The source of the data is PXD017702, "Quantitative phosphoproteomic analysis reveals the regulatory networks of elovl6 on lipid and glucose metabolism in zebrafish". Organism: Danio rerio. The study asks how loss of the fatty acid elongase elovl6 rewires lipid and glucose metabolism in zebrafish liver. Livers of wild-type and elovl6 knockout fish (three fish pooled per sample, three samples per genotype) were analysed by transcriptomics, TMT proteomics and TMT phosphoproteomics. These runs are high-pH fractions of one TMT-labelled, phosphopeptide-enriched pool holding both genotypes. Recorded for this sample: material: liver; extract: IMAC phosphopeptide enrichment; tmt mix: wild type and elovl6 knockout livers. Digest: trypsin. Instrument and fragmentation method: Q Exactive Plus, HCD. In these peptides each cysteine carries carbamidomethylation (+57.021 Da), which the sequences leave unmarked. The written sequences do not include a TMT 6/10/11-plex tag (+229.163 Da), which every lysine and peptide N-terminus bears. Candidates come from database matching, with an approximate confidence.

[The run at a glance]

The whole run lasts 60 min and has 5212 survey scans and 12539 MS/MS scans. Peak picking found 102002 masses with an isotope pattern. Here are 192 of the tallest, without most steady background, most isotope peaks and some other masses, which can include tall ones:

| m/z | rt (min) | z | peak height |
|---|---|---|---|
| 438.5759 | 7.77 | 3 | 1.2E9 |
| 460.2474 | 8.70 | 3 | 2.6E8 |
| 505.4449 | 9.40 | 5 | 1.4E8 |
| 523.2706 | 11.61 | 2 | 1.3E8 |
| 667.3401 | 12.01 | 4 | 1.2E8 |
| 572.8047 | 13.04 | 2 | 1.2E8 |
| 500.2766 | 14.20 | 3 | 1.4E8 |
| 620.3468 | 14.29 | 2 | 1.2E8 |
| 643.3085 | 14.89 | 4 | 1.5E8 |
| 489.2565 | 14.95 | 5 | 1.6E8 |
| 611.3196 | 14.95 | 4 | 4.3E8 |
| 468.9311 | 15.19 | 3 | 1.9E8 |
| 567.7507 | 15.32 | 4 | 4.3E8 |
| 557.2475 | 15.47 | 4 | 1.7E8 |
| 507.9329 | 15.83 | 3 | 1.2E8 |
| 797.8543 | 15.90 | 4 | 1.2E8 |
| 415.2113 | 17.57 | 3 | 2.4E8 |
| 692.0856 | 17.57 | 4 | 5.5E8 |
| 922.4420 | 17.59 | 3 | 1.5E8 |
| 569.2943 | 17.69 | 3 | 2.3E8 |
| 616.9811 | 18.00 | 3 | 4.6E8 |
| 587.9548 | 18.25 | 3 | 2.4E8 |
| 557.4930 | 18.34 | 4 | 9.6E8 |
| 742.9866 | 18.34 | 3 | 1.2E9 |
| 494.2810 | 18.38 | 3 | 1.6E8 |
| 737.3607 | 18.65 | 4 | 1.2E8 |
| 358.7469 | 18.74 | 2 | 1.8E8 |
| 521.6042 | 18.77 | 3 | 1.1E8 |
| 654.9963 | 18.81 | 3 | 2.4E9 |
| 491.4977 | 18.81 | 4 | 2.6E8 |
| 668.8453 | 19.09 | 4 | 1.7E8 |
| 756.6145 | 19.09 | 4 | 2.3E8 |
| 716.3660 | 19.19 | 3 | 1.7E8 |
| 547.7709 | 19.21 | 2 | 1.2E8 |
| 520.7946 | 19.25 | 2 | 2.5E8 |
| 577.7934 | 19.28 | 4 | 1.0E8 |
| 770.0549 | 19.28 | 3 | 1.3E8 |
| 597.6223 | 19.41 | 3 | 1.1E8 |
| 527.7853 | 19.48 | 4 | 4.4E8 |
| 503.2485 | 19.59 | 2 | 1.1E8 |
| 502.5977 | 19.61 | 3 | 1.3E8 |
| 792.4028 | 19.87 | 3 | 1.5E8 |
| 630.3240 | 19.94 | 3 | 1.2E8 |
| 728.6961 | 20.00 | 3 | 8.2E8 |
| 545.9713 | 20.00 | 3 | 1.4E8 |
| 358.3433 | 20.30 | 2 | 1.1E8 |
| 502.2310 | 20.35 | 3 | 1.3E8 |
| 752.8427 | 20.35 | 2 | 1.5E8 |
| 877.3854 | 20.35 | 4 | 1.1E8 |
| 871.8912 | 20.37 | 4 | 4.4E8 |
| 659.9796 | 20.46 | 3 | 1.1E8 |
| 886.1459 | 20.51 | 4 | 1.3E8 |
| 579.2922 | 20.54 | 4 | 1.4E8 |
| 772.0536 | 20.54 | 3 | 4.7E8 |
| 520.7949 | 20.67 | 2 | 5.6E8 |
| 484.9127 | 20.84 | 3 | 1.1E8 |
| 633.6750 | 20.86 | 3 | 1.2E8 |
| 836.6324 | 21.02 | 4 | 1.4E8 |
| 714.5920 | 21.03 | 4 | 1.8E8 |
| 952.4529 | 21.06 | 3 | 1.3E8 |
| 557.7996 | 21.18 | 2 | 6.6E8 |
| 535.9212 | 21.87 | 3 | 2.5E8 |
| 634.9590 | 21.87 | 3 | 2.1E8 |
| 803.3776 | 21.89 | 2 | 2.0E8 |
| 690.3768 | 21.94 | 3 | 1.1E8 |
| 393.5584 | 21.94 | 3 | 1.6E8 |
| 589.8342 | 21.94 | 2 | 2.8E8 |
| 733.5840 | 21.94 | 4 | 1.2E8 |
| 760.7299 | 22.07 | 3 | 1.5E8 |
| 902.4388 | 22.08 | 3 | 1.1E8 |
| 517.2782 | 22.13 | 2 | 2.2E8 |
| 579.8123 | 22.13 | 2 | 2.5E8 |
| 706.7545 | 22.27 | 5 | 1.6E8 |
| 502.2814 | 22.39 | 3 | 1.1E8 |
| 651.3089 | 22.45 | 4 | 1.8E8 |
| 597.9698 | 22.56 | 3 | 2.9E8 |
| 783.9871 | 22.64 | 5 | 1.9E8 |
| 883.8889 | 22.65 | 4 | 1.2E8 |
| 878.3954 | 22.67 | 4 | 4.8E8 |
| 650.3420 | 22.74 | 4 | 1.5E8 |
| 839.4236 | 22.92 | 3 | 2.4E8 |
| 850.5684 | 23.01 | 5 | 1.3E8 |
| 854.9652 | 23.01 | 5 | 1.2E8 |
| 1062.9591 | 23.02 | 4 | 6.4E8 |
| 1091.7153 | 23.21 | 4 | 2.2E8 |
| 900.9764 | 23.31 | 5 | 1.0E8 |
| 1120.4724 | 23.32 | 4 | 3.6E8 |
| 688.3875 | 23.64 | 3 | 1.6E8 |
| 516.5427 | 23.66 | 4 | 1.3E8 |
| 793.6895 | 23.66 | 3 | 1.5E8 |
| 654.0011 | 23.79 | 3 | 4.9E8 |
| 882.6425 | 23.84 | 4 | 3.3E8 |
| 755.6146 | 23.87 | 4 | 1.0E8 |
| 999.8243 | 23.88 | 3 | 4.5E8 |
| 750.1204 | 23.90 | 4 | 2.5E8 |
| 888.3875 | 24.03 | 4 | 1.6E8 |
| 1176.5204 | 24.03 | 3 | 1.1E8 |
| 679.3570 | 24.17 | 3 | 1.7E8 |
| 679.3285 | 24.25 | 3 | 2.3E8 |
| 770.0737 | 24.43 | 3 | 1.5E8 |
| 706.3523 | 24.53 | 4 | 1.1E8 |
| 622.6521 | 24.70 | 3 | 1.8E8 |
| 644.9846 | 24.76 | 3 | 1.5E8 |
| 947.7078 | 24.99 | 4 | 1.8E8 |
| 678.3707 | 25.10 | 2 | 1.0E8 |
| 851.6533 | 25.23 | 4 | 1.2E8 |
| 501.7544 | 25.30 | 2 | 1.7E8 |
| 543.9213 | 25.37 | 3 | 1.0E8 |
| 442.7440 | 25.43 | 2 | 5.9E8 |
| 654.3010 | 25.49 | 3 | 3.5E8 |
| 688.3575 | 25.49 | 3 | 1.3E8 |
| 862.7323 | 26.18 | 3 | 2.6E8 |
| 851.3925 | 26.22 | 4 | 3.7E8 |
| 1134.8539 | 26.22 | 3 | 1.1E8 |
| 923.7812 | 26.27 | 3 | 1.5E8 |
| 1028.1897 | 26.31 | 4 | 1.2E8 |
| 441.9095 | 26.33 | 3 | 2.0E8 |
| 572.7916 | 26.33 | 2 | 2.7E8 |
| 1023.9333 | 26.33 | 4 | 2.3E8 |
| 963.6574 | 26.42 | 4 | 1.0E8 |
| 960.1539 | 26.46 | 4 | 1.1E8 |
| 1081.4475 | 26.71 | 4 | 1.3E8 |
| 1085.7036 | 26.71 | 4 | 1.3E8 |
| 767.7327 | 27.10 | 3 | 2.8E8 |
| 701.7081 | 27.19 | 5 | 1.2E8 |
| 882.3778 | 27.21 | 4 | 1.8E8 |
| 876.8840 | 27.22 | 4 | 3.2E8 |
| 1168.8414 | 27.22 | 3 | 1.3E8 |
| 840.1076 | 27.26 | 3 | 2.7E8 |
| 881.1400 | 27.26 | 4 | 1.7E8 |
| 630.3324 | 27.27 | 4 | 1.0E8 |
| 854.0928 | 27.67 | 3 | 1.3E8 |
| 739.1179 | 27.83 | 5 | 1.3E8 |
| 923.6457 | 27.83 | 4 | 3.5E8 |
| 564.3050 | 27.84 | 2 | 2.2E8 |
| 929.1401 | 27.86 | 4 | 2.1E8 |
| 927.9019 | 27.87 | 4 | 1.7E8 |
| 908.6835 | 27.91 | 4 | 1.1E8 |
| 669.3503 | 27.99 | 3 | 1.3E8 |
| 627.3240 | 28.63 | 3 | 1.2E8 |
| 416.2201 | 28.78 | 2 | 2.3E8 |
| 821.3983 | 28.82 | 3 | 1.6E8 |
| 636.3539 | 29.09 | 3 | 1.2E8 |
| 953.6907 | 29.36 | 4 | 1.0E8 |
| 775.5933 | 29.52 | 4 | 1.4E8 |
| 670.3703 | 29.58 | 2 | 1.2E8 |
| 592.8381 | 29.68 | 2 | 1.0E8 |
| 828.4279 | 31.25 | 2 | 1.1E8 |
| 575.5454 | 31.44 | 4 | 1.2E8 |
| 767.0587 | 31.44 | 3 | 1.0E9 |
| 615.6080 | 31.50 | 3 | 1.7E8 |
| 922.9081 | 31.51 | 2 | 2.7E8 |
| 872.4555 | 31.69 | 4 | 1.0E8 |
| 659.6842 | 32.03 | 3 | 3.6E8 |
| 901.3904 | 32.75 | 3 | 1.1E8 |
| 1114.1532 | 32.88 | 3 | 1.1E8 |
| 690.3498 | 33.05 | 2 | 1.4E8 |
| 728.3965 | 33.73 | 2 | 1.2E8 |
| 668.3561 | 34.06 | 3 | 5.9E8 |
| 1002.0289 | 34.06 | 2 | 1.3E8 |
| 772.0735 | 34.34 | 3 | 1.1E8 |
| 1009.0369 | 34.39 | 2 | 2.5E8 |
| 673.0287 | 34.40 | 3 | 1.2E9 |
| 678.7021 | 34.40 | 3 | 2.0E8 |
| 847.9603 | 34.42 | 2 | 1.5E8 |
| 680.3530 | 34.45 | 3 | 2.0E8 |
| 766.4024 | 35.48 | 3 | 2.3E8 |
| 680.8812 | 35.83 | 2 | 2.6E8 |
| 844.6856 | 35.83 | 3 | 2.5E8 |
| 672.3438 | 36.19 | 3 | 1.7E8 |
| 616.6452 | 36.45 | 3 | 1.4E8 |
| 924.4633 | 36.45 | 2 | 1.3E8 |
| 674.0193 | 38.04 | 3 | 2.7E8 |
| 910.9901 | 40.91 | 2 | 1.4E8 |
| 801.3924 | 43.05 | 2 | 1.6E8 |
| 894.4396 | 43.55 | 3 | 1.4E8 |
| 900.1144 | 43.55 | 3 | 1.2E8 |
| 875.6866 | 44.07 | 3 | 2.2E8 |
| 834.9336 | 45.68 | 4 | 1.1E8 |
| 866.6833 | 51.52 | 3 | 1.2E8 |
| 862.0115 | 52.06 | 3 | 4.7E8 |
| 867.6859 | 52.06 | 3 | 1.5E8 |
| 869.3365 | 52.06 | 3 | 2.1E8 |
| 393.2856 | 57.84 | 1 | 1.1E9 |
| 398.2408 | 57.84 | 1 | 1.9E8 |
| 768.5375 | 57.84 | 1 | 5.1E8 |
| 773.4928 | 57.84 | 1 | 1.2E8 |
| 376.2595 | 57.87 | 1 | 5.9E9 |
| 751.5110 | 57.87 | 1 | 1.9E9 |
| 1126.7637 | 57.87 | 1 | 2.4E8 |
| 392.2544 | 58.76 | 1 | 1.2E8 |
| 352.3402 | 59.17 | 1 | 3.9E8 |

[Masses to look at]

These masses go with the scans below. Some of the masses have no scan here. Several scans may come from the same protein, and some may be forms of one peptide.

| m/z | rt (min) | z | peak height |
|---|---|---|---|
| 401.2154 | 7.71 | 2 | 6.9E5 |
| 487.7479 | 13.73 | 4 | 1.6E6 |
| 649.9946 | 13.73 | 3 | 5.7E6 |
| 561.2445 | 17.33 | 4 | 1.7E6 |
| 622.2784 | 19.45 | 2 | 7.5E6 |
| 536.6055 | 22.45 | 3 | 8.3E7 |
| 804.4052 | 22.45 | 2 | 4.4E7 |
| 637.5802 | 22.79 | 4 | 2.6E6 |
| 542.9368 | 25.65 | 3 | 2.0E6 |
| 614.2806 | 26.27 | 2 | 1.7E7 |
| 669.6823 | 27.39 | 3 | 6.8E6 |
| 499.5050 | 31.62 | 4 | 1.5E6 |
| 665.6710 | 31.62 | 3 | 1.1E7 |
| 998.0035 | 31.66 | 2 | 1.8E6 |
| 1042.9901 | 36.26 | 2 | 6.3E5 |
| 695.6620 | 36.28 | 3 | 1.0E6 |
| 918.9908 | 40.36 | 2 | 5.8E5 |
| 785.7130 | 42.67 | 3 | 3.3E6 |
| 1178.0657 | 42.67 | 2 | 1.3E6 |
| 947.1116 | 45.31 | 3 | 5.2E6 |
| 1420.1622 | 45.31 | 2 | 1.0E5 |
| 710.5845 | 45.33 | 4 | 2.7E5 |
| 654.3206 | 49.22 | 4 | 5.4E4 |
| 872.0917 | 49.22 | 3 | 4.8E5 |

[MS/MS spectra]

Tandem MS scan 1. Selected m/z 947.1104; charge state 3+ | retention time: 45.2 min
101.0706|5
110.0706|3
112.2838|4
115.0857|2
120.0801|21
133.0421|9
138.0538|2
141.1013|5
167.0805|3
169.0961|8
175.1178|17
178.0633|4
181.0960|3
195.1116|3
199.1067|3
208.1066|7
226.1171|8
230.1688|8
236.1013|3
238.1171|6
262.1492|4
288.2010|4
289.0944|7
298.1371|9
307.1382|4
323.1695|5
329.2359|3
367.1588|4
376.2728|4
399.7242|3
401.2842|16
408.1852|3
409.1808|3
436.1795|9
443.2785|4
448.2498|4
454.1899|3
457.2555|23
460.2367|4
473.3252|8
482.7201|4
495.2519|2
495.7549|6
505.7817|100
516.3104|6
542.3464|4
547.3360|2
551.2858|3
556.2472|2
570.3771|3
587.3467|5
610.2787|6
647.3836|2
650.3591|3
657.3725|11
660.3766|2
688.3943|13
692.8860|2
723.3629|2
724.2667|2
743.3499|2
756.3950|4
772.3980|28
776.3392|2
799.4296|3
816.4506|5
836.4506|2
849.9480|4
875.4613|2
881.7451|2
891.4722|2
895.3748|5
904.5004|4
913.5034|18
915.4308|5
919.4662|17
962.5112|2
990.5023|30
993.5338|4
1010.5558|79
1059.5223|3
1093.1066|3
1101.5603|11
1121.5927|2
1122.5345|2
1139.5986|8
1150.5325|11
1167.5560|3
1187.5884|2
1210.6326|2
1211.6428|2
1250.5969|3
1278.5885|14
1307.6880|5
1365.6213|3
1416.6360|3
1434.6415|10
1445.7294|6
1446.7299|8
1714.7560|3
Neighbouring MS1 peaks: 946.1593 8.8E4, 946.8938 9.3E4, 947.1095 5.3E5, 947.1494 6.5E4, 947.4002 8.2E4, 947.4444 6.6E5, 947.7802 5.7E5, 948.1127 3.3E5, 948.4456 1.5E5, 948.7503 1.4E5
Potential peptides:
* VNVDDFACQSS(ph)PAEPPQTADLIR | 98%
Source protein: Proton-coupled zinc antiporter SLC30A8 (slc30a8, A0AB32TDG6)
Fragment assignments: [(101.0706, "imm(Q)"), (120.0801, "imm(F)"), (133.0421, "imm(C(cam))"), (141.1013, "PA-28 internal"), (169.0961, "PA internal"), (175.1178, "y1"), (195.1116, "PP internal"), (226.1171, "PQ internal"), (230.1688, "intact tag"), (288.2010, "y2"), (289.0944, "CQ internal"), (298.1371, "PAE internal"), (323.1695, "PPQ internal"), (329.2359, "b1"), (399.7242, "y7-18^2"), (401.2842, "y3"), (443.2785, "b2"), (448.2498, "y8-18^2"), (457.2555, "y8^2"), (495.2519, "PPQTA internal"), (505.7817, "y9^2"), (516.3104, "y4"), (542.3464, "b3"), (587.3467, "y5"), (610.2787, "PPQTAD internal"), (657.3725, "b4"), (688.3943, "y6"), (772.3980, "b5"), (799.4296, "y7-17"), (816.4506, "y7"), (891.4722, "a6"), (913.5034, "y8"), (919.4662, "b6"), (962.5112, "a7"), (990.5023, "b7"), (993.5338, "y9-17"), (1010.5558, "y9"), (1121.5927, "y10-18"), (1122.5345, "a8"), (1139.5986, "y10"), (1150.5325, "b8"), (1210.6326, "y11"), (1211.6428, "y11 M+1"), (1250.5969, "a9"), (1278.5885, "b9"), (1307.6880, "y12"), (1365.6213, "b10"), (1434.6415, "b11-98")]

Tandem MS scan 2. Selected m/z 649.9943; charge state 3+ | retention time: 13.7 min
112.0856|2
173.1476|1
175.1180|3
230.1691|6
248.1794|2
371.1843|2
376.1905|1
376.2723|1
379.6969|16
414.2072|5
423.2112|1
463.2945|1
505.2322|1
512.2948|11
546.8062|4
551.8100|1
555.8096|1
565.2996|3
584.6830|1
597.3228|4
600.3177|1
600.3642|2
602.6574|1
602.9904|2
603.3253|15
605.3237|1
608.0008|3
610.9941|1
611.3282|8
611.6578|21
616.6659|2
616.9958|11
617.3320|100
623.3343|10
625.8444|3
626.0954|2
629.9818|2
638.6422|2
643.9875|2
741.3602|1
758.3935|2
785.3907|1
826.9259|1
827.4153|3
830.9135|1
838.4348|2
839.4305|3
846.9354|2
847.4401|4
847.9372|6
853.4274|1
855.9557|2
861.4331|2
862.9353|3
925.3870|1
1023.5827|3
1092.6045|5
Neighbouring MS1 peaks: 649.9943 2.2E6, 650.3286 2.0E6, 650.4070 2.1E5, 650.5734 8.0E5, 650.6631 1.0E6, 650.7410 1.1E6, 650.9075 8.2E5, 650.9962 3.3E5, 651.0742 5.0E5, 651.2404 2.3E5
Potential peptides:
* SAYKDS(ph)PRESNR | 90%
Source protein: U2 snRNP-associated SURP motif-containing protein (u2surp, E9QCG7)
Fragment assignments: [(112.0856, "imm(R-17)"), (175.1180, "y1"), (230.1691, "intact tag"), (371.1843, "y6-17^2"), (376.1905, "y3"), (379.6969, "y6^2"), (414.2072, "y7-98^2"), (505.2322, "y4"), (512.2948, "b5^2"), (546.8062, "b6-98^2"), (617.3320, "precursor-98^3"), (643.9875, "precursor-18^3"), (741.3602, "y6-17"), (758.3935, "y6"), (827.4153, "y7-98"), (838.4348, "b11-98^2"), (925.3870, "y7"), (1023.5827, "b5"), (1092.6045, "b6-98")]

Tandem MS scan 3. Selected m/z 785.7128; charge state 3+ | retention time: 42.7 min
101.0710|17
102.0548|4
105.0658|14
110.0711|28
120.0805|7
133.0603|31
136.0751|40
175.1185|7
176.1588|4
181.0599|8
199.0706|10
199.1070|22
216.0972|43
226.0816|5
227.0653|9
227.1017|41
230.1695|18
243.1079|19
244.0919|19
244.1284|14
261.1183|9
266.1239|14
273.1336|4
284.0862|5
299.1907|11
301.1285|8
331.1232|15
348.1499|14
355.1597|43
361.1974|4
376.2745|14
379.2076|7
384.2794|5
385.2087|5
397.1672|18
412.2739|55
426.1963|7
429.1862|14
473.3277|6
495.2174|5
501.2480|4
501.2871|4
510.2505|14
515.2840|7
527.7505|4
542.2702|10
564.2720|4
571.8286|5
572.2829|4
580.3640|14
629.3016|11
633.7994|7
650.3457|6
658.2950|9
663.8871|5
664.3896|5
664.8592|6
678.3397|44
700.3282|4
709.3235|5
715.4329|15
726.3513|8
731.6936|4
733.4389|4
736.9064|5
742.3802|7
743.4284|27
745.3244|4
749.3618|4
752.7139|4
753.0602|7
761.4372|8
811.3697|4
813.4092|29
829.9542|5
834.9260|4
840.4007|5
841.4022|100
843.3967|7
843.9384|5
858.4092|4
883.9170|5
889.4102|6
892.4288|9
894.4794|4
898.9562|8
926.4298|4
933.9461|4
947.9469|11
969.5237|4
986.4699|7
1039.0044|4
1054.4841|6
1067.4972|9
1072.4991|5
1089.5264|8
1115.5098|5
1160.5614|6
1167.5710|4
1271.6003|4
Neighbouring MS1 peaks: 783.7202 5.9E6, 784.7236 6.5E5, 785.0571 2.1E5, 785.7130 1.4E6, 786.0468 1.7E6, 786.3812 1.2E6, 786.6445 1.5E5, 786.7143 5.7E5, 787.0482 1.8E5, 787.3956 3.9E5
Potential peptides:
* S(ph)LPAYPEQASLYHQISQN | 99%
Source protein: Protein phosphatase 1 regulatory subunit 3G (si:ch211-152c8.5, A0A8M2B9X2)
Fragment assignments: [(101.0710, "imm(Q)"), (102.0548, "imm(E)"), (110.0711, "imm(H)"), (133.0603, "y1"), (136.0751, "imm(Y)"), (199.1070, "PE-28 internal"), (216.0972, "SQ internal"), (227.1017, "PE internal"), (230.1695, "intact tag"), (243.1079, "y2-18"), (244.0919, "y2-17"), (261.1183, "y2"), (266.1239, "HQ internal"), (273.1336, "YH-28 internal"), (301.1285, "YH internal"), (331.1232, "y3-17"), (348.1499, "y3"), (355.1597, "PEQ internal"), (379.2076, "HQI internal"), (397.1672, "b1"), (412.2739, "b2-98"), (426.1963, "PEQA internal"), (429.1862, "YHQ internal"), (510.2505, "b2"), (542.2702, "LYHQ internal"), (580.3640, "b4-98"), (650.3457, "a4"), (678.3397, "b4"), (700.3282, "y12-18^2"), (709.3235, "y6-17"), (726.3513, "y6"), (743.4284, "b5-98"), (813.4092, "a5"), (834.9260, "b13-98^2"), (841.4022, "b5"), (883.9170, "b13^2"), (889.4102, "y7"), (898.9562, "b14-98^2"), (947.9469, "b14^2"), (969.5237, "b7-98"), (1039.0044, "b16-18^2"), (1067.4972, "b7"), (1072.4991, "y9-17"), (1089.5264, "y9"), (1160.5614, "y10"), (1271.6003, "y11-17")]

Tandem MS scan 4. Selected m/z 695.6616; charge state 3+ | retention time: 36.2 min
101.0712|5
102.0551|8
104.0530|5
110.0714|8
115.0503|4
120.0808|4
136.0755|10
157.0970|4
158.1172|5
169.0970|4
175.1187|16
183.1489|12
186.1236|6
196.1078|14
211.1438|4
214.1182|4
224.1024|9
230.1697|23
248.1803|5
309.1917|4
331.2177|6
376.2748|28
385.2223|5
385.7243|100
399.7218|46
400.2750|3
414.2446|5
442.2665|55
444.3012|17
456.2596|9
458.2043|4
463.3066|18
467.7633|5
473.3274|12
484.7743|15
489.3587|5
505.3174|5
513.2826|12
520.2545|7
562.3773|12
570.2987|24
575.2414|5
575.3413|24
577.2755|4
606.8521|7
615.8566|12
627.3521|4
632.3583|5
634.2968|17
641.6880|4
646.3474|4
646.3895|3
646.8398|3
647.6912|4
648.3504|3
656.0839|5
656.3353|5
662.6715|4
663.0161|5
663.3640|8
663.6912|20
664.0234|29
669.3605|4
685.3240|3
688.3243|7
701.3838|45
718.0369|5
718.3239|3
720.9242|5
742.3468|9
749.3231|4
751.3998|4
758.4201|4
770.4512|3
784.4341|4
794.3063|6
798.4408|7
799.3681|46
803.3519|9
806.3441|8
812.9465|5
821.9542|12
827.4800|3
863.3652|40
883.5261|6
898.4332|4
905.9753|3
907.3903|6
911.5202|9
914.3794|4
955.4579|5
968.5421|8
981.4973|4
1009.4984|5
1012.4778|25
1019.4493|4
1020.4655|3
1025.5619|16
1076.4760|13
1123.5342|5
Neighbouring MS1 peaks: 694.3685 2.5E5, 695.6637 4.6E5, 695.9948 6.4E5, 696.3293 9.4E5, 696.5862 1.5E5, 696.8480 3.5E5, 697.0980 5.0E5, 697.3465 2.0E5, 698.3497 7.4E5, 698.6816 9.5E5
Potential peptides:
* TIMGS(ph)PIGGVGGDGGPTM(ox)R | 99%
Source protein: B-cell CLL/lymphoma 9-like protein (bcl9l, Q67FY3)
Fragment assignments: [(104.0530, "imm(M)"), (175.1187, "y1"), (214.1182, "GGV internal"), (230.1697, "intact tag"), (331.2177, "b1"), (444.3012, "b2"), (520.2545, "y4"), (570.2987, "y6-64"), (575.3413, "b3"), (577.2755, "y5"), (632.3583, "b4"), (634.2968, "y6"), (685.3240, "y7-64"), (701.3838, "b5-98"), (742.3468, "y8-64"), (749.3231, "y7"), (798.4408, "b6-98"), (799.3681, "b5"), (806.3441, "y8"), (863.3652, "y9"), (898.4332, "y10-64"), (911.5202, "b7-98"), (955.4579, "y11-64"), (968.5421, "b8-98"), (981.4973, "a7"), (1009.4984, "b7"), (1012.4778, "y12-64"), (1019.4493, "y11"), (1025.5619, "b9-98"), (1076.4760, "y12"), (1123.5342, "b9")]

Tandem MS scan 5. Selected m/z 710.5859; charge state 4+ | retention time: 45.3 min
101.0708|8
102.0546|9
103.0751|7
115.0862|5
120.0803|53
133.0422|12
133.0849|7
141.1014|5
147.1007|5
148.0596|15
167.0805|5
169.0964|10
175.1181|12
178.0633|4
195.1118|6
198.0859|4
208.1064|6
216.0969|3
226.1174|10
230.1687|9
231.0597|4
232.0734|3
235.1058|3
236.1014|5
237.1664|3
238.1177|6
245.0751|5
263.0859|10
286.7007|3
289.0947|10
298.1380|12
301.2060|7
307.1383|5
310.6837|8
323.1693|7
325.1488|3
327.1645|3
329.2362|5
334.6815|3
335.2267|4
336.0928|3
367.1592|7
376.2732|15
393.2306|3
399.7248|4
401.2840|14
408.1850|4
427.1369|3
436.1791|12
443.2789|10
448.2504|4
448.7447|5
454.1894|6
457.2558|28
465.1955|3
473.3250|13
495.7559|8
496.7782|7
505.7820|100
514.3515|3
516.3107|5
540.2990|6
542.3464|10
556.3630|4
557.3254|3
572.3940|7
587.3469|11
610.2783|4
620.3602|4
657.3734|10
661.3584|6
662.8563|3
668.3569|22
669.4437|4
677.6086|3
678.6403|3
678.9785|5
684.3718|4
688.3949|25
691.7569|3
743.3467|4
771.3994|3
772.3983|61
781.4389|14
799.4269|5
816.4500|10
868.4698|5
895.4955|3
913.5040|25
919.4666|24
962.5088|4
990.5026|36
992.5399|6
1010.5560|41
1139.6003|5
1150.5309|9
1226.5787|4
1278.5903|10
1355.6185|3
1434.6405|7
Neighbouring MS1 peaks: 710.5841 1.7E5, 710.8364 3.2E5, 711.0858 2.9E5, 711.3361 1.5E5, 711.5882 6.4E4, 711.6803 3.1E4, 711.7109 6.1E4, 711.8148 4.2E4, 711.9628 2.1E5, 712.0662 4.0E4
Same neutral mass as scan 1, in a different charge state and at about the same time. Recurring here: that scan's y5, y6, y7, y8, y8^2, y9, y9^2 and y10.
Potential peptides:
* VNVDDFACQSS(ph)PAEPPQTADLIR | 80%
* VNVDDFACQS(ph)SPAEPPQTADLIR | 20%
These differ only in where the modification sits.
Source protein: Proton-coupled zinc antiporter SLC30A8 (slc30a8, A0AB32TDG6)
Fragment assignments, taking the likeliest candidate: [(101.0708, "imm(Q)"), (102.0546, "imm(E)"), (120.0803, "imm(F)"), (133.0422, "imm(C(cam))"), (141.1014, "PA-28 internal"), (169.0964, "PA internal"), (175.1181, "y1"), (195.1118, "PP internal"), (198.0859, "QS-18 internal"), (216.0969, "QS internal"), (226.1174, "PQ internal"), (230.1687, "intact tag"), (231.0597, "DD internal"), (232.0734, "AC internal"), (289.0947, "CQ internal"), (298.1380, "PAE internal"), (323.1693, "PPQ internal"), (327.1645, "PQT internal"), (329.2362, "b1"), (336.0928, "S(ph)PA internal"), (399.7248, "y7-18^2"), (401.2840, "y3"), (443.2789, "b2"), (448.2504, "y8-18^2"), (448.7447, "y8-17^2"), (457.2558, "y8^2"), (496.7782, "y9-18^2"), (505.7820, "y9^2"), (514.3515, "a3"), (516.3107, "y4"), (542.3464, "b3"), (587.3469, "y5"), (610.2783, "PPQTAD internal"), (657.3734, "b4"), (688.3949, "y6"), (772.3983, "b5"), (799.4269, "y7-17"), (816.4500, "y7"), (895.4955, "y8-18"), (913.5040, "y8"), (919.4666, "b6"), (962.5088, "a7"), (990.5026, "b7"), (992.5399, "y9-18"), (1010.5560, "y9"), (1139.6003, "y10"), (1150.5309, "b8"), (1278.5903, "b9"), (1434.6405, "b11-98")]

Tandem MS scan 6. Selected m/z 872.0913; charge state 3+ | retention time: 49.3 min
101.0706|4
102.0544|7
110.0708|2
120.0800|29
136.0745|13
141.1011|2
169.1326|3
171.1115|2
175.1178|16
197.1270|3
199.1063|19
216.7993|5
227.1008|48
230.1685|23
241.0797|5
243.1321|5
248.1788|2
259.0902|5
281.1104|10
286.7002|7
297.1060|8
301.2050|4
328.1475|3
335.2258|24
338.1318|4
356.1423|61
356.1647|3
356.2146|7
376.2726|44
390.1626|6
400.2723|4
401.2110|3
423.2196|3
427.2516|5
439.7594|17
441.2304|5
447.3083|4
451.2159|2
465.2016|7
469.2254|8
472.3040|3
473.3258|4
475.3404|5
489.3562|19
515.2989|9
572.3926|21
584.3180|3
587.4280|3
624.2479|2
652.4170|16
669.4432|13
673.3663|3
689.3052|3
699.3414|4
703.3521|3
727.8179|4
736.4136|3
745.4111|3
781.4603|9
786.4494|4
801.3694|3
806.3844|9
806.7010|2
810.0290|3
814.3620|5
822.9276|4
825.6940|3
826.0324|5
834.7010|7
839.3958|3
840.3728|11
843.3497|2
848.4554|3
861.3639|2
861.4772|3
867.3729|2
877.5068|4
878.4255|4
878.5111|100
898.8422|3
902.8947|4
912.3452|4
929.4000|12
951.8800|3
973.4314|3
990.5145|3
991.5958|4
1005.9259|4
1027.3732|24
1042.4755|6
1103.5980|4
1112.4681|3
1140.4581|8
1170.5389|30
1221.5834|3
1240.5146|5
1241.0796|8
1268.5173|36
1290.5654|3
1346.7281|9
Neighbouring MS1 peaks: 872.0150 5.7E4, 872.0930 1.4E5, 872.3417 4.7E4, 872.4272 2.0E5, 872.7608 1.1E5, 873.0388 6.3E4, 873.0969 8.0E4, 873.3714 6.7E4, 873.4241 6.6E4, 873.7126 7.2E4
Potential peptides:
* GLDS(ph)DDDLQPEEIPEYLK | 99%
Source protein: Protein phosphatase 1 regulatory subunit 3G (si:ch211-152c8.5, A0A8M2B9X2)
Fragment assignments: [(101.0706, "imm(Q)"), (102.0544, "imm(E)"), (136.0745, "imm(Y)"), (199.1063, "PE-28 internal"), (227.1008, "PE internal"), (230.1685, "intact tag"), (241.0797, "EE-18 internal"), (243.1321, "EI internal"), (259.0902, "EE internal"), (338.1318, "PEE-18 internal"), (356.1423, "PEE internal"), (376.2726, "y1"), (390.1626, "PEY internal"), (400.2723, "b2"), (439.7594, "y5^2"), (469.2254, "PEEI internal"), (489.3562, "y2"), (515.2989, "b3"), (584.3180, "b4-98"), (652.4170, "y3"), (699.3414, "b5-98"), (781.4603, "y4"), (861.4772, "y5-17"), (878.5111, "y5"), (912.3452, "b6"), (929.4000, "b7-98"), (991.5958, "y6"), (1027.3732, "b7"), (1042.4755, "b8-98"), (1112.4681, "a8"), (1140.4581, "b8"), (1170.5389, "b9-98"), (1240.5146, "a9"), (1268.5173, "b9"), (1346.7281, "y9")]

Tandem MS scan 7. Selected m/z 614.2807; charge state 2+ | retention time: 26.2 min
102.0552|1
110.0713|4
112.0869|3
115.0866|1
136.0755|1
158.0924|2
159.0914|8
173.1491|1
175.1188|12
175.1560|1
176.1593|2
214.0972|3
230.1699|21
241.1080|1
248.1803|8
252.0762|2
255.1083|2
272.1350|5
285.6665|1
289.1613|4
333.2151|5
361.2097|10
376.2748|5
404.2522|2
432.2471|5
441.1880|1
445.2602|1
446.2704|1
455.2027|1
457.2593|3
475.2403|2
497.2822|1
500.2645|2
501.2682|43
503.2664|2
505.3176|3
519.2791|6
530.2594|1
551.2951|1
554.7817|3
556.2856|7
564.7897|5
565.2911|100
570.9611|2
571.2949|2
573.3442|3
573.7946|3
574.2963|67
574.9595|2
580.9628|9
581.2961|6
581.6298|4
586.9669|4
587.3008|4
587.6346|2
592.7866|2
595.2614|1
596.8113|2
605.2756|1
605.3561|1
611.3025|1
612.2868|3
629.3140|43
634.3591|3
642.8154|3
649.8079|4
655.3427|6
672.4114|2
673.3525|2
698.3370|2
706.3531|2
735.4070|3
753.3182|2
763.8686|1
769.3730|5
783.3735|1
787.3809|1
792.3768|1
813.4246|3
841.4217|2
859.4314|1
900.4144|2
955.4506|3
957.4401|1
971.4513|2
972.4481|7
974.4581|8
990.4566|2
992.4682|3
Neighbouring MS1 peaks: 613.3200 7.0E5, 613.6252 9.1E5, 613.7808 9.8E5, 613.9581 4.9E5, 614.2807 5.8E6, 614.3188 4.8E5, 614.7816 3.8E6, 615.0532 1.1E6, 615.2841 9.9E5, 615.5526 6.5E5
Potential peptides:
* MAS(ph)PGWNR | 99%
Source protein: Uncharacterized protein isoform X1 (wu:fb93h01, A0A8M2B9X5)
Fragment assignments: [(112.0869, "imm(R-17)"), (158.0924, "y1-17"), (159.0914, "imm(W)"), (175.1188, "y1"), (230.1699, "intact tag"), (272.1350, "y2-17"), (289.1613, "y2"), (333.2151, "a1"), (361.2097, "b1"), (404.2522, "a2"), (432.2471, "b2"), (455.2027, "PGWN internal"), (475.2403, "y3"), (501.2682, "b3-98"), (565.2911, "precursor-98^2"), (605.2756, "precursor-18^2"), (612.2868, "y5-17"), (629.3140, "y5"), (655.3427, "b5-98"), (698.3370, "y6-98"), (753.3182, "b5"), (769.3730, "y7-98"), (841.4217, "b6-98")]

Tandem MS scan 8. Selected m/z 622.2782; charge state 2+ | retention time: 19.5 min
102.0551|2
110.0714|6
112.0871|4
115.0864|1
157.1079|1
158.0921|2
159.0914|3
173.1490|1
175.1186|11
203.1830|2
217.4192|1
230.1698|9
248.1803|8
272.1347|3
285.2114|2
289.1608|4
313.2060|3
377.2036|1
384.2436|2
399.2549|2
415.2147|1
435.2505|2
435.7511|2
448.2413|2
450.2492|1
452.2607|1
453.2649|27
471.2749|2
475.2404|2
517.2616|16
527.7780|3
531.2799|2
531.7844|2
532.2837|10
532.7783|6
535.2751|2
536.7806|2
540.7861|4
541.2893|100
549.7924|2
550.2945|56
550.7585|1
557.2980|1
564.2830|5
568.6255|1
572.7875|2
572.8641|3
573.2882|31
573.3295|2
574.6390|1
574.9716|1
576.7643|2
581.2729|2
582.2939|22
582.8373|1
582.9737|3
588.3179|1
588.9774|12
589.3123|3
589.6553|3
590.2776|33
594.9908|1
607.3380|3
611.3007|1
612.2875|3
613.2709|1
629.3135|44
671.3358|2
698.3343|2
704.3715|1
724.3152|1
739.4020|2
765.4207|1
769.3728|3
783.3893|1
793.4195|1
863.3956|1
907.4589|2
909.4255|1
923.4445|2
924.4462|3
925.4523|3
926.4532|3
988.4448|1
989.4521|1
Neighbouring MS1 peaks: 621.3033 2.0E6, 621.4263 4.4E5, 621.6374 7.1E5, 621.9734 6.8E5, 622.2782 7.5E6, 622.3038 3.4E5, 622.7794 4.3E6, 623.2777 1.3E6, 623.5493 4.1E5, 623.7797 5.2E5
Compared with scan 7, this peptide measures about 15.99 Da heavier. The peaks in common include that scan's y1, y2, y3 and y5. Shifted by that mass: that scan's b1 to 377.2036, b2 to 448.2413.
Potential peptides:
* M(ox)AS(ph)PGWNR | 99%
Source protein: Uncharacterized protein isoform X1 (wu:fb93h01, A0A8M2B9X5)
Fragment assignments: [(112.0871, "imm(R-17)"), (157.1079, "y1-18"), (158.0921, "y1-17"), (159.0914, "imm(W)"), (175.1186, "y1"), (230.1698, "intact tag"), (272.1347, "y2-17"), (289.1608, "y2"), (377.2036, "b1"), (384.2436, "b2-64"), (448.2413, "b2"), (475.2404, "y3"), (517.2616, "b3-98"), (573.2882, "precursor-98^2"), (590.2776, "precursor-64^2"), (612.2875, "y5-17"), (613.2709, "precursor-18^2"), (629.3135, "y5"), (671.3358, "b5-98"), (698.3343, "y6-98"), (769.3728, "y7-98")]

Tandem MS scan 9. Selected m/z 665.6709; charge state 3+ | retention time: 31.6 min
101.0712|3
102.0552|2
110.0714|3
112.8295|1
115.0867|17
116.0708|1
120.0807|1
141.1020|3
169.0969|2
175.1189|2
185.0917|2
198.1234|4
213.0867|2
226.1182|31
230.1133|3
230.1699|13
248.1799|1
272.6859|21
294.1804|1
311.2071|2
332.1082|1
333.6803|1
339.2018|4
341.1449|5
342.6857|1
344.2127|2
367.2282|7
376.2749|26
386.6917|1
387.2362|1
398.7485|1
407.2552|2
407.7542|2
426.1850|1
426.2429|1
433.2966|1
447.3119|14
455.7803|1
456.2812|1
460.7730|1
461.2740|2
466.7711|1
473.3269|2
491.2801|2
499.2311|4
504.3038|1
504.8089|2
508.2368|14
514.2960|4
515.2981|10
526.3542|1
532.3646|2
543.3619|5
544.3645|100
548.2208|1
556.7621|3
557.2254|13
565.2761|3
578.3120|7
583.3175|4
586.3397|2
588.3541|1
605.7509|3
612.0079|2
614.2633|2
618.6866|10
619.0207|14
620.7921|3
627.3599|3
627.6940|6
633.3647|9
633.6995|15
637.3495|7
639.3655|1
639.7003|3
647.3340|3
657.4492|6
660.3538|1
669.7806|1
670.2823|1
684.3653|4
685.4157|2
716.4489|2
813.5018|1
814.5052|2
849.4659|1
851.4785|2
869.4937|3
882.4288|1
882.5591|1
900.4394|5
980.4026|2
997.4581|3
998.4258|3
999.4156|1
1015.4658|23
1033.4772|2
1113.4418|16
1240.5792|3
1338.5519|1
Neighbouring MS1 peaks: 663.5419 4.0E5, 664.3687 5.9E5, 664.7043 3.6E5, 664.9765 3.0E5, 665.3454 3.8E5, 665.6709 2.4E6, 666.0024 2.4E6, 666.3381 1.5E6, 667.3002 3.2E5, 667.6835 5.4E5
Potential peptides:
* HFS(ph)TSEDPQIPAK | 85%
* HFST(ph)SEDPQIPAK | 10%
These differ only in where the modification sits.
Source protein: Protein phosphatase 1 regulatory subunit 3G (si:ch211-152c8.5, A0A8M2B9X2)
Fragment assignments, taking the likeliest candidate: [(101.0712, "imm(Q)"), (102.0552, "imm(E)"), (110.0714, "imm(H)"), (120.0807, "imm(F)"), (141.1020, "PA-28 internal"), (169.0969, "PA internal"), (185.0917, "DP-28 internal"), (198.1234, "PQ-28 internal"), (213.0867, "DP internal"), (226.1182, "PQ internal"), (230.1699, "intact tag"), (272.6859, "y3^2"), (332.1082, "SED internal"), (339.2018, "PQI internal"), (341.1449, "DPQ internal"), (342.6857, "b4-98^2"), (367.2282, "b1"), (376.2749, "y1"), (426.1850, "b5-18^2"), (447.3119, "y2"), (508.2368, "b7-98^2"), (514.2960, "b2"), (526.3542, "y3-18"), (544.3645, "y3"), (548.2208, "b7-18^2"), (556.7621, "b8-98^2"), (557.2254, "b7^2"), (583.3175, "b3-98"), (605.7509, "b8^2"), (620.7921, "b9-98^2"), (657.4492, "y4"), (669.7806, "b9^2"), (670.2823, "b9^2 M+1"), (684.3653, "b4-98"), (882.5591, "y6"), (900.4394, "b6-98"), (980.4026, "b6-18"), (1015.4658, "b7-98"), (1113.4418, "b7"), (1240.5792, "b9-98"), (1338.5519, "b9")]

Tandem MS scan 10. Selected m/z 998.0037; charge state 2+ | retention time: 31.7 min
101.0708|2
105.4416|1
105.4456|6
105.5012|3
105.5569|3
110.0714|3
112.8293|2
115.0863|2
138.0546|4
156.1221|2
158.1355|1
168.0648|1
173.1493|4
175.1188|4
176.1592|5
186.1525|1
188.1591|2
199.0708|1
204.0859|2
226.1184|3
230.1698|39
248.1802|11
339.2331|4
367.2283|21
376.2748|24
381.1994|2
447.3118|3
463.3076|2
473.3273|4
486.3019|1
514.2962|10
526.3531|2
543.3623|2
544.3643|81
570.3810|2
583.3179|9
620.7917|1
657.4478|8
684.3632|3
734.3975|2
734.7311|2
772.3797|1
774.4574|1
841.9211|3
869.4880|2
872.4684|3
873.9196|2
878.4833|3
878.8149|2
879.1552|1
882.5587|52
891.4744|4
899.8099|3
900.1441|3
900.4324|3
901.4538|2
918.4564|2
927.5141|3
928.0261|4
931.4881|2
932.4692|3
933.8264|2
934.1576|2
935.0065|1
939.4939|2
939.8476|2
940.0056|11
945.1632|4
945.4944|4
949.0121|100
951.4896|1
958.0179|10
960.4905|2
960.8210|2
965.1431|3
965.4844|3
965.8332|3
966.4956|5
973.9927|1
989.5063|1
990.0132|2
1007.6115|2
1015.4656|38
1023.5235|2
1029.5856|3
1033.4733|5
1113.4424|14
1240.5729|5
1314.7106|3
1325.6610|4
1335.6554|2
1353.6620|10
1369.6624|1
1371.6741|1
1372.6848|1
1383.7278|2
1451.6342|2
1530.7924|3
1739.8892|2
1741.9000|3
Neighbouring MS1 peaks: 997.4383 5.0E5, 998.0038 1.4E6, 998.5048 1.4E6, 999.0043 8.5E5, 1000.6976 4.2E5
The same neutral mass as scan 9, in a different charge state and at about the same time. Shared peaks include that scan's b1, b2, b7, y1, y2, y3, y4 and y6.
Potential peptides:
* HFS(ph)TSEDPQIPAK | 90%
Source protein: Protein phosphatase 1 regulatory subunit 3G (si:ch211-152c8.5, A0A8M2B9X2)
Fragment assignments: [(101.0708, "imm(Q)"), (110.0714, "imm(H)"), (226.1184, "PQ internal"), (230.1698, "intact tag"), (339.2331, "a1"), (367.2283, "b1"), (376.2748, "y1"), (447.3118, "y2"), (486.3019, "a2"), (514.2962, "b2"), (526.3531, "y3-18"), (544.3643, "y3"), (583.3179, "b3-98"), (620.7917, "b9-98^2"), (657.4478, "y4"), (684.3632, "b4-98"), (882.5587, "y6"), (900.4324, "b6-98"), (949.0121, "precursor-98^2"), (1015.4656, "b7-98"), (1113.4424, "b7"), (1240.5729, "b9-98"), (1314.7106, "y10"), (1353.6620, "b10-98"), (1383.7278, "y11-98"), (1451.6342, "b10"), (1530.7924, "y12-98")]

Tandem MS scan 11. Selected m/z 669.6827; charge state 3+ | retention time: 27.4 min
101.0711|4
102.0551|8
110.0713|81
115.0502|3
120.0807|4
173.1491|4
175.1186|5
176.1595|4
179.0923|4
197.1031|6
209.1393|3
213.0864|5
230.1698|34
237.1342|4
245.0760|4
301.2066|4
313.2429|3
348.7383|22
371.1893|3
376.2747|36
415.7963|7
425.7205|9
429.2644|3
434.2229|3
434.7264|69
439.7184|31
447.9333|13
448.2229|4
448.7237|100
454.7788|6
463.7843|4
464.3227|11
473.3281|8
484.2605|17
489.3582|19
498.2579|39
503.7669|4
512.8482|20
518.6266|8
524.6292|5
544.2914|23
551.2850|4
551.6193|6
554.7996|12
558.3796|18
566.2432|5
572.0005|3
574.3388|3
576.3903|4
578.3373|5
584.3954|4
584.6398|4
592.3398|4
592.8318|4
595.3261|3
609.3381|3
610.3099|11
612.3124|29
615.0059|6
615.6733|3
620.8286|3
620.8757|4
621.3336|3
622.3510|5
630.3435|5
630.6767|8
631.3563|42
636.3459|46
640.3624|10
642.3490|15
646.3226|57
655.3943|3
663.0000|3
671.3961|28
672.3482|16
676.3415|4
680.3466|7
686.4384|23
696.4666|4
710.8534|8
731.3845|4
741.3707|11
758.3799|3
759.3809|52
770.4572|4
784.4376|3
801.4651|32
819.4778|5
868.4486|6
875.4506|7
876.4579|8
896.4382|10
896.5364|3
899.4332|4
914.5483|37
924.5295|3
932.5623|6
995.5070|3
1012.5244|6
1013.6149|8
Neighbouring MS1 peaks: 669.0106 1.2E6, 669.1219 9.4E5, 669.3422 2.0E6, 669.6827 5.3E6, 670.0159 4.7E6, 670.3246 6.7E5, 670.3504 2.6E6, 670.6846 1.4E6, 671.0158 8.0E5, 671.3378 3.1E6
Potential peptides:
* AQDQSHVLDQS(ph)LK | 99%
Source protein: Uncharacterized protein C1orf115 homolog (fd59g01, B3DI09)
Fragment assignments: [(101.0711, "imm(Q)"), (110.0713, "imm(H)"), (209.1393, "HV-28 internal"), (230.1698, "intact tag"), (237.1342, "HV internal"), (301.2066, "b1"), (376.2747, "y1"), (429.2644, "b2"), (439.7184, "b6-18^2"), (448.7237, "b6^2"), (489.3582, "y2"), (498.2579, "b7^2"), (544.2914, "b3"), (554.7996, "b8^2"), (558.3796, "y3-98"), (612.3124, "b9^2"), (672.3482, "b4"), (676.3415, "b10^2"), (686.4384, "y4-98"), (710.8534, "b11-98^2"), (731.3845, "a5"), (741.3707, "b5-18"), (759.3809, "b5"), (801.4651, "y5-98"), (868.4486, "a6"), (896.4382, "b6"), (899.4332, "y5"), (914.5483, "y6-98"), (995.5070, "b7"), (1012.5244, "y6"), (1013.6149, "y7-98")]

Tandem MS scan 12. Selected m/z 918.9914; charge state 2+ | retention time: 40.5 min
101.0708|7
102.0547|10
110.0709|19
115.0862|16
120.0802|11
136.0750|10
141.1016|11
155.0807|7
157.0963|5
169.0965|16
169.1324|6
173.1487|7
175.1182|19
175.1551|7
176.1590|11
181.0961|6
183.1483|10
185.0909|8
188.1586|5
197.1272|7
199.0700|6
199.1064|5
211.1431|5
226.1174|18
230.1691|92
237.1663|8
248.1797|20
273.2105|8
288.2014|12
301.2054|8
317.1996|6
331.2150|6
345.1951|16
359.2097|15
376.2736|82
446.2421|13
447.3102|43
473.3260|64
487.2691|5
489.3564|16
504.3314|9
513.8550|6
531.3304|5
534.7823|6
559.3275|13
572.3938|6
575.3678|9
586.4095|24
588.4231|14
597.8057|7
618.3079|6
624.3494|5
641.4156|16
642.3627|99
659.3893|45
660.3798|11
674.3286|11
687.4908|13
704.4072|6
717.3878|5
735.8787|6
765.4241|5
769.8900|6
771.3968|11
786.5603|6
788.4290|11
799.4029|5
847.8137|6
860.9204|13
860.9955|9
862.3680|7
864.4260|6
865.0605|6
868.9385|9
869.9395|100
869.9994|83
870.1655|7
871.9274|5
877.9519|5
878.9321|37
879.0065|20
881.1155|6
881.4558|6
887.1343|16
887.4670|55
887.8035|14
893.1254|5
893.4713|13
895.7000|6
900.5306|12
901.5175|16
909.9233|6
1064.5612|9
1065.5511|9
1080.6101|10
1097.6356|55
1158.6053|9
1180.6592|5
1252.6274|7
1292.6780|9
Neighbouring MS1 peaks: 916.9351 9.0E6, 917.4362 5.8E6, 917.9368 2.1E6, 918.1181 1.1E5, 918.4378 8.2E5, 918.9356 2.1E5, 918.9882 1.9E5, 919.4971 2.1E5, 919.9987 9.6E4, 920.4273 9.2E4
Potential peptides:
* ESLT(ph)PVLEPDAK | 99%
Source protein: B-cell CLL/lymphoma 9-like protein (bcl9l, Q67FY3)
Fragment assignments: [(102.0547, "imm(E)"), (230.1691, "intact tag"), (331.2150, "a1"), (359.2097, "b1"), (376.2736, "y1"), (446.2421, "b2"), (447.3102, "y2"), (531.3304, "a3"), (559.3275, "b3"), (642.3627, "b4-98"), (659.3893, "y4"), (771.3968, "y5-17"), (788.4290, "y5"), (869.9994, "precursor-98^2"), (901.5175, "y6"), (1080.6101, "b8-98"), (1097.6356, "y8"), (1292.6780, "b10-98")]

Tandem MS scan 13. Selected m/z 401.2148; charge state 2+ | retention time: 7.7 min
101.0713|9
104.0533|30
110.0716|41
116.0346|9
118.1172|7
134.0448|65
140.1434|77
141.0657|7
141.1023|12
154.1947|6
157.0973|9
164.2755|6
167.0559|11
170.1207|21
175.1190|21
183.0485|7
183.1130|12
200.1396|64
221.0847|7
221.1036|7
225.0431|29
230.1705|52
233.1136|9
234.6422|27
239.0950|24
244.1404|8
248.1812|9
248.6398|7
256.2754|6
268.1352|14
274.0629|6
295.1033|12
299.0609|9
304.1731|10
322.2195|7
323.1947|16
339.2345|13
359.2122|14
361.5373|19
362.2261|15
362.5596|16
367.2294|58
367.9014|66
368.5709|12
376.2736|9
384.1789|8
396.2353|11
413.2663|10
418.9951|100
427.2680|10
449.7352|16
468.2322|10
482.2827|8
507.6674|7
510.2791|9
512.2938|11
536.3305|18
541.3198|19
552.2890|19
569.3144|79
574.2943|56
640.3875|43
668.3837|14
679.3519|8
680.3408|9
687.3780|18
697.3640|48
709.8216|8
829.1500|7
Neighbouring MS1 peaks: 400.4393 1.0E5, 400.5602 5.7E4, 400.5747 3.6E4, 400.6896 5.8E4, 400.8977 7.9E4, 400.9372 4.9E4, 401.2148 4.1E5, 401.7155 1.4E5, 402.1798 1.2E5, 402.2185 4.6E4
Potential peptides: unassigned

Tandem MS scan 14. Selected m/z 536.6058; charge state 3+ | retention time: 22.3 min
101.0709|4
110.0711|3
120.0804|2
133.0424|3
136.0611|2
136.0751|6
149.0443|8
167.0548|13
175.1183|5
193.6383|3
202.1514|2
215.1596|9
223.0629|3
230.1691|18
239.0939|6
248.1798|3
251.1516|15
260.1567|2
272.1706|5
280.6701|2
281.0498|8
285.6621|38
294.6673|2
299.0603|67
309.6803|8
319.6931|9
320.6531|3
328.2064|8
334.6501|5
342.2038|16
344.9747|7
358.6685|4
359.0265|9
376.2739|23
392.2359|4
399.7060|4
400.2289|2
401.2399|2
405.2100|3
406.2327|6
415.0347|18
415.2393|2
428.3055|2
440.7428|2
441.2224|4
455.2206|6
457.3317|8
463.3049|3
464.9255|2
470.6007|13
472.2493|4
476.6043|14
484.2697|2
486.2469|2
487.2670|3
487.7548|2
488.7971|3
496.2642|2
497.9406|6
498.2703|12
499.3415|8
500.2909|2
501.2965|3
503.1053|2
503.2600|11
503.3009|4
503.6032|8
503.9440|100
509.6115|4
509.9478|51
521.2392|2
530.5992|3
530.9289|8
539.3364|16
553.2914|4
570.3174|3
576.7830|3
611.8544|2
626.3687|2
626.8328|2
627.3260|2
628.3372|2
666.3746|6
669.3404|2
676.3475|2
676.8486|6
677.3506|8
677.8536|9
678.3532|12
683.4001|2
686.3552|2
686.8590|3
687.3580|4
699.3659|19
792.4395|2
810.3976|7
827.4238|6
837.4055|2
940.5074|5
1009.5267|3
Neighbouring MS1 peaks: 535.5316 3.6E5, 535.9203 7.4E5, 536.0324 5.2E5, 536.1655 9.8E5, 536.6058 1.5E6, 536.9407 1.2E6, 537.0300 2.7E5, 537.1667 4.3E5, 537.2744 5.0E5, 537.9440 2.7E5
Potential peptides:
* RDS(ph)IQCYK | 99%
Source protein: Caspase-9 (casp9, F1QSB1)
Fragment assignments: [(101.0709, "imm(Q)"), (133.0424, "imm(C(cam))"), (136.0751, "imm(Y)"), (193.6383, "b1^2"), (230.1691, "intact tag"), (251.1516, "b2^2"), (285.6621, "b3-98^2"), (334.6501, "b3^2"), (342.2038, "b4-98^2"), (376.2739, "y1"), (406.2327, "b5-98^2"), (455.2206, "b5^2"), (484.2697, "b2-17"), (486.2469, "b6-98^2"), (501.2965, "b2"), (503.9440, "precursor-98^3"), (530.5992, "precursor-18^3"), (530.9289, "precursor-17^3"), (539.3364, "y2"), (570.3174, "b3-98"), (683.4001, "b4-98"), (699.3659, "y3"), (810.3976, "y4-17"), (827.4238, "y4"), (940.5074, "y5"), (1009.5267, "y6-98")]

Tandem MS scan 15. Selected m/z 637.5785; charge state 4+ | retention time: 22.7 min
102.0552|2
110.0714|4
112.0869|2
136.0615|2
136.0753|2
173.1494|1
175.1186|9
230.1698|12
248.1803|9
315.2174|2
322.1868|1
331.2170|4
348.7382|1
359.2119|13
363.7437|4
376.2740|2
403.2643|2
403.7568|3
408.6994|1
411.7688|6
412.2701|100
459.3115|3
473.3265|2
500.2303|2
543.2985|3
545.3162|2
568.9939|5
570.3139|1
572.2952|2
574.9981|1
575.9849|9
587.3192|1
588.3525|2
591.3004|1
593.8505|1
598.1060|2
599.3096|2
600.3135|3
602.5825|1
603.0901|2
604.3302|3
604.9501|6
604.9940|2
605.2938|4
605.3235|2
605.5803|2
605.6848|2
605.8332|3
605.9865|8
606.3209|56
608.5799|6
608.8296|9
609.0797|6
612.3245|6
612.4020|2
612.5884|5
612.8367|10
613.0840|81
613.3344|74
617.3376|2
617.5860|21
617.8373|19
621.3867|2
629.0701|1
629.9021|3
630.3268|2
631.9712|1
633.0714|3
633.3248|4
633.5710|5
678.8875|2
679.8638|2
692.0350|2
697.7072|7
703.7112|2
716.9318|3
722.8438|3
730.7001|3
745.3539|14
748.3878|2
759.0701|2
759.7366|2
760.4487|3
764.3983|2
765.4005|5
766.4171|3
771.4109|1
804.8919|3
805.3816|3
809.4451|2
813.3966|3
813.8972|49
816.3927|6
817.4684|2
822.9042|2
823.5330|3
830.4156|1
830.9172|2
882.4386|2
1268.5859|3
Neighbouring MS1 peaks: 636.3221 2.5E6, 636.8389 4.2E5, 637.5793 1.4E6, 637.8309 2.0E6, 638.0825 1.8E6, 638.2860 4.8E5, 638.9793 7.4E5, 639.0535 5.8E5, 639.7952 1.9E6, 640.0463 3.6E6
Potential peptides:
* EPSSDANSSSPRLS(ph)PPPKR | 98%
Source protein: ATPase family AAA domain-containing protein 2 (atad2b, A0AB13A7R6)
Fragment assignments: [(102.0552, "imm(E)"), (112.0869, "imm(R-17)"), (175.1186, "y1"), (230.1698, "intact tag"), (315.2174, "y3^2"), (331.2170, "a1"), (359.2119, "b1"), (363.7437, "y4^2"), (403.7568, "y5-17^2"), (412.2701, "y5^2"), (543.2985, "b3"), (612.4020, "y3-17"), (613.0840, "precursor-98^4"), (613.3344, "precursor-98^4 M+1"), (629.9021, "y9-98^2"), (630.3268, "b4"), (633.0714, "precursor-18^4"), (633.3248, "precursor-17^4"), (633.5710, "precursor-17^4 M+1"), (678.8875, "y9^2"), (716.9318, "y11-98^2"), (722.8438, "b12^2"), (745.3539, "b5"), (760.4487, "y12-98^2"), (813.8972, "b14-98^2"), (816.3927, "b6"), (817.4684, "y13-98^2"), (823.5330, "y5")]

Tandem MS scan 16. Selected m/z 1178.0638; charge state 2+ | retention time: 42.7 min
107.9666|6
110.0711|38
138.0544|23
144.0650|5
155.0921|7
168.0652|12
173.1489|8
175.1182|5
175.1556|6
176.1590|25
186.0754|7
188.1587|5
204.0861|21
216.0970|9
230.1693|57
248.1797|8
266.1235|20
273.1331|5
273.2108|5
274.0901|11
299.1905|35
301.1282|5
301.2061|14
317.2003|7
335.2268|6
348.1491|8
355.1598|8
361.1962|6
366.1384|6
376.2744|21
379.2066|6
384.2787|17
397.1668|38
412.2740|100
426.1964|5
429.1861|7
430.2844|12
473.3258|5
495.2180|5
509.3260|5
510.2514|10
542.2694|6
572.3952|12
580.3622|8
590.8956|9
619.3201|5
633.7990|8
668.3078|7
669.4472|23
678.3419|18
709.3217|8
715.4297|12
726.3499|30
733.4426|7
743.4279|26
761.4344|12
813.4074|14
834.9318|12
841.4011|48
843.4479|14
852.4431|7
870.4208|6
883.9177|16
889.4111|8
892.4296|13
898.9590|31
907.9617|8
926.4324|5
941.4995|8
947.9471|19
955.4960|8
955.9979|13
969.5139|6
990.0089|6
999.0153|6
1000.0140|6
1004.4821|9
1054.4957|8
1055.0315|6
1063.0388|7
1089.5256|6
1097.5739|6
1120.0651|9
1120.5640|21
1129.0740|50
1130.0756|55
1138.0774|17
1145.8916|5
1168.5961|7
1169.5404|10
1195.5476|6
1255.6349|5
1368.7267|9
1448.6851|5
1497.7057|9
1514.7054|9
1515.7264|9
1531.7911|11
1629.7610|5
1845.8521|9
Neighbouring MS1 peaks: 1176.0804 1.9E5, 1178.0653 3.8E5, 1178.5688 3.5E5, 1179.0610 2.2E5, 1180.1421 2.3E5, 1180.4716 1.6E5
The same neutral mass as scan 3, at another charge and at about the same time. Shared peaks include that scan's b4, b5, b13^2, b14^2, y3, y6, y7 and y9.
Potential peptides:
* S(ph)LPAYPEQASLYHQISQN | 99%
Source protein: Protein phosphatase 1 regulatory subunit 3G (si:ch211-152c8.5, A0A8M2B9X2)
Fragment assignments: [(110.0711, "imm(H)"), (216.0970, "SQ internal"), (230.1693, "intact tag"), (266.1235, "HQ internal"), (273.1331, "YH-28 internal"), (301.1282, "YH internal"), (348.1491, "y3"), (355.1598, "PEQ internal"), (379.2066, "HQI internal"), (397.1668, "b1"), (412.2740, "b2-98"), (426.1964, "PEQA internal"), (429.1861, "YHQ internal"), (509.3260, "b3-98"), (510.2514, "b2"), (542.2694, "LYHQ internal"), (580.3622, "b4-98"), (678.3419, "b4"), (709.3217, "y6-17"), (726.3499, "y6"), (743.4279, "b5-98"), (813.4074, "a5"), (834.9318, "b13-98^2"), (841.4011, "b5"), (883.9177, "b13^2"), (889.4111, "y7"), (898.9590, "b14-98^2"), (947.9471, "b14^2"), (955.4960, "b15-98^2"), (955.9979, "b15-98^2 M+1"), (969.5139, "b7-98"), (999.0153, "b16-98^2"), (1004.4821, "b15^2"), (1063.0388, "b17-98^2"), (1089.5256, "y9"), (1097.5739, "b8-98"), (1129.0740, "precursor-98^2"), (1169.5404, "precursor-17^2"), (1195.5476, "b8"), (1255.6349, "b10-98"), (1368.7267, "b11-98"), (1448.6851, "b11-18"), (1497.7057, "y13-17"), (1514.7054, "y13"), (1531.7911, "b12-98"), (1629.7610, "b12"), (1845.8521, "y16")]

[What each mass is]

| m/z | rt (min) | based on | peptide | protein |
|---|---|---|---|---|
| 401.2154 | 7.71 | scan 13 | unlabelled | - |
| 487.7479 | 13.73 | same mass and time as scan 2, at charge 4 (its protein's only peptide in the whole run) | SAYKDS(ph)PRESNR | u2surp (rests on one peptide) |
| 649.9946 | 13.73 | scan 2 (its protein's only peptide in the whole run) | SAYKDS(ph)PRESNR | u2surp (rests on one peptide) |
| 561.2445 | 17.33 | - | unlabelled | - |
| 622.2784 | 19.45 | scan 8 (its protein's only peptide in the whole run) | M(ox)AS(ph)PGWNR | wu:fb93h01 (rests on one peptide) |
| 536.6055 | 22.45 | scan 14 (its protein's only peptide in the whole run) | RDS(ph)IQCYK | casp9 (rests on one peptide) |
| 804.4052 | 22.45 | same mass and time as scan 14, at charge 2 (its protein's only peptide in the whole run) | RDS(ph)IQCYK | casp9 (rests on one peptide) |
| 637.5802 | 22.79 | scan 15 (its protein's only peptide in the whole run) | EPSSDANSSSPRLS(ph)PPPKR | atad2b (rests on one peptide) |
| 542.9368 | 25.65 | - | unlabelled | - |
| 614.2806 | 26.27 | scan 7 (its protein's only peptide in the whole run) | MAS(ph)PGWNR | wu:fb93h01 (rests on one peptide) |
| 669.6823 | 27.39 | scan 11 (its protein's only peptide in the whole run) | AQDQSHVLDQS(ph)LK | fd59g01 (rests on one peptide) |
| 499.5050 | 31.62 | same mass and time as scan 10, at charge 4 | HFS(ph)TSEDPQIPAK | si:ch211-152c8.5 |
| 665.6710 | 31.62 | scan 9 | HFS(ph)TSEDPQIPAK (site uncertain) | si:ch211-152c8.5 |
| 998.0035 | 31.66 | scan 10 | HFS(ph)TSEDPQIPAK | si:ch211-152c8.5 |
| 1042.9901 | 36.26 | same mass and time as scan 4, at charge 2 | TIMGS(ph)PIGGVGGDGGPTM(ox)R | bcl9l |
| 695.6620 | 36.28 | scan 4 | TIMGS(ph)PIGGVGGDGGPTM(ox)R | bcl9l |
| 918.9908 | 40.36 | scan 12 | ESLT(ph)PVLEPDAK | bcl9l |
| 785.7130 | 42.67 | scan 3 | S(ph)LPAYPEQASLYHQISQN | si:ch211-152c8.5 |
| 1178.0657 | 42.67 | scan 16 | S(ph)LPAYPEQASLYHQISQN | si:ch211-152c8.5 |
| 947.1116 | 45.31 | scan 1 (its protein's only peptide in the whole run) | VNVDDFACQSS(ph)PAEPPQTADLIR | slc30a8 (rests on one peptide) |
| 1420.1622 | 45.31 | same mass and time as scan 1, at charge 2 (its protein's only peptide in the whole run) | VNVDDFACQSS(ph)PAEPPQTADLIR | slc30a8 (rests on one peptide) |
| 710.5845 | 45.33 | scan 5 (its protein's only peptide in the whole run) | VNVDDFACQSS(ph)PAEPPQTADLIR (site uncertain) | slc30a8 (rests on one peptide) |
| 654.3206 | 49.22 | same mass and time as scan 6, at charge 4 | GLDS(ph)DDDLQPEEIPEYLK | si:ch211-152c8.5 |
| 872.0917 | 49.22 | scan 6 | GLDS(ph)DDDLQPEEIPEYLK | si:ch211-152c8.5 |

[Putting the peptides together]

- Scans 3, 6, 9, 10 and 16: 3 peptides of Protein phosphatase 1 regulatory subunit 3G (si:ch211-152c8.5, A0A8M2B9X2). These scans cover residues 49-66, 73-90 and 110-122 of its 285 residues.
- Scans 4 and 12: 2 peptides of B-cell CLL/lymphoma 9-like protein (bcl9l, Q67FY3). These scans cover residues 93-104 and 750-768 of its 1530 residues.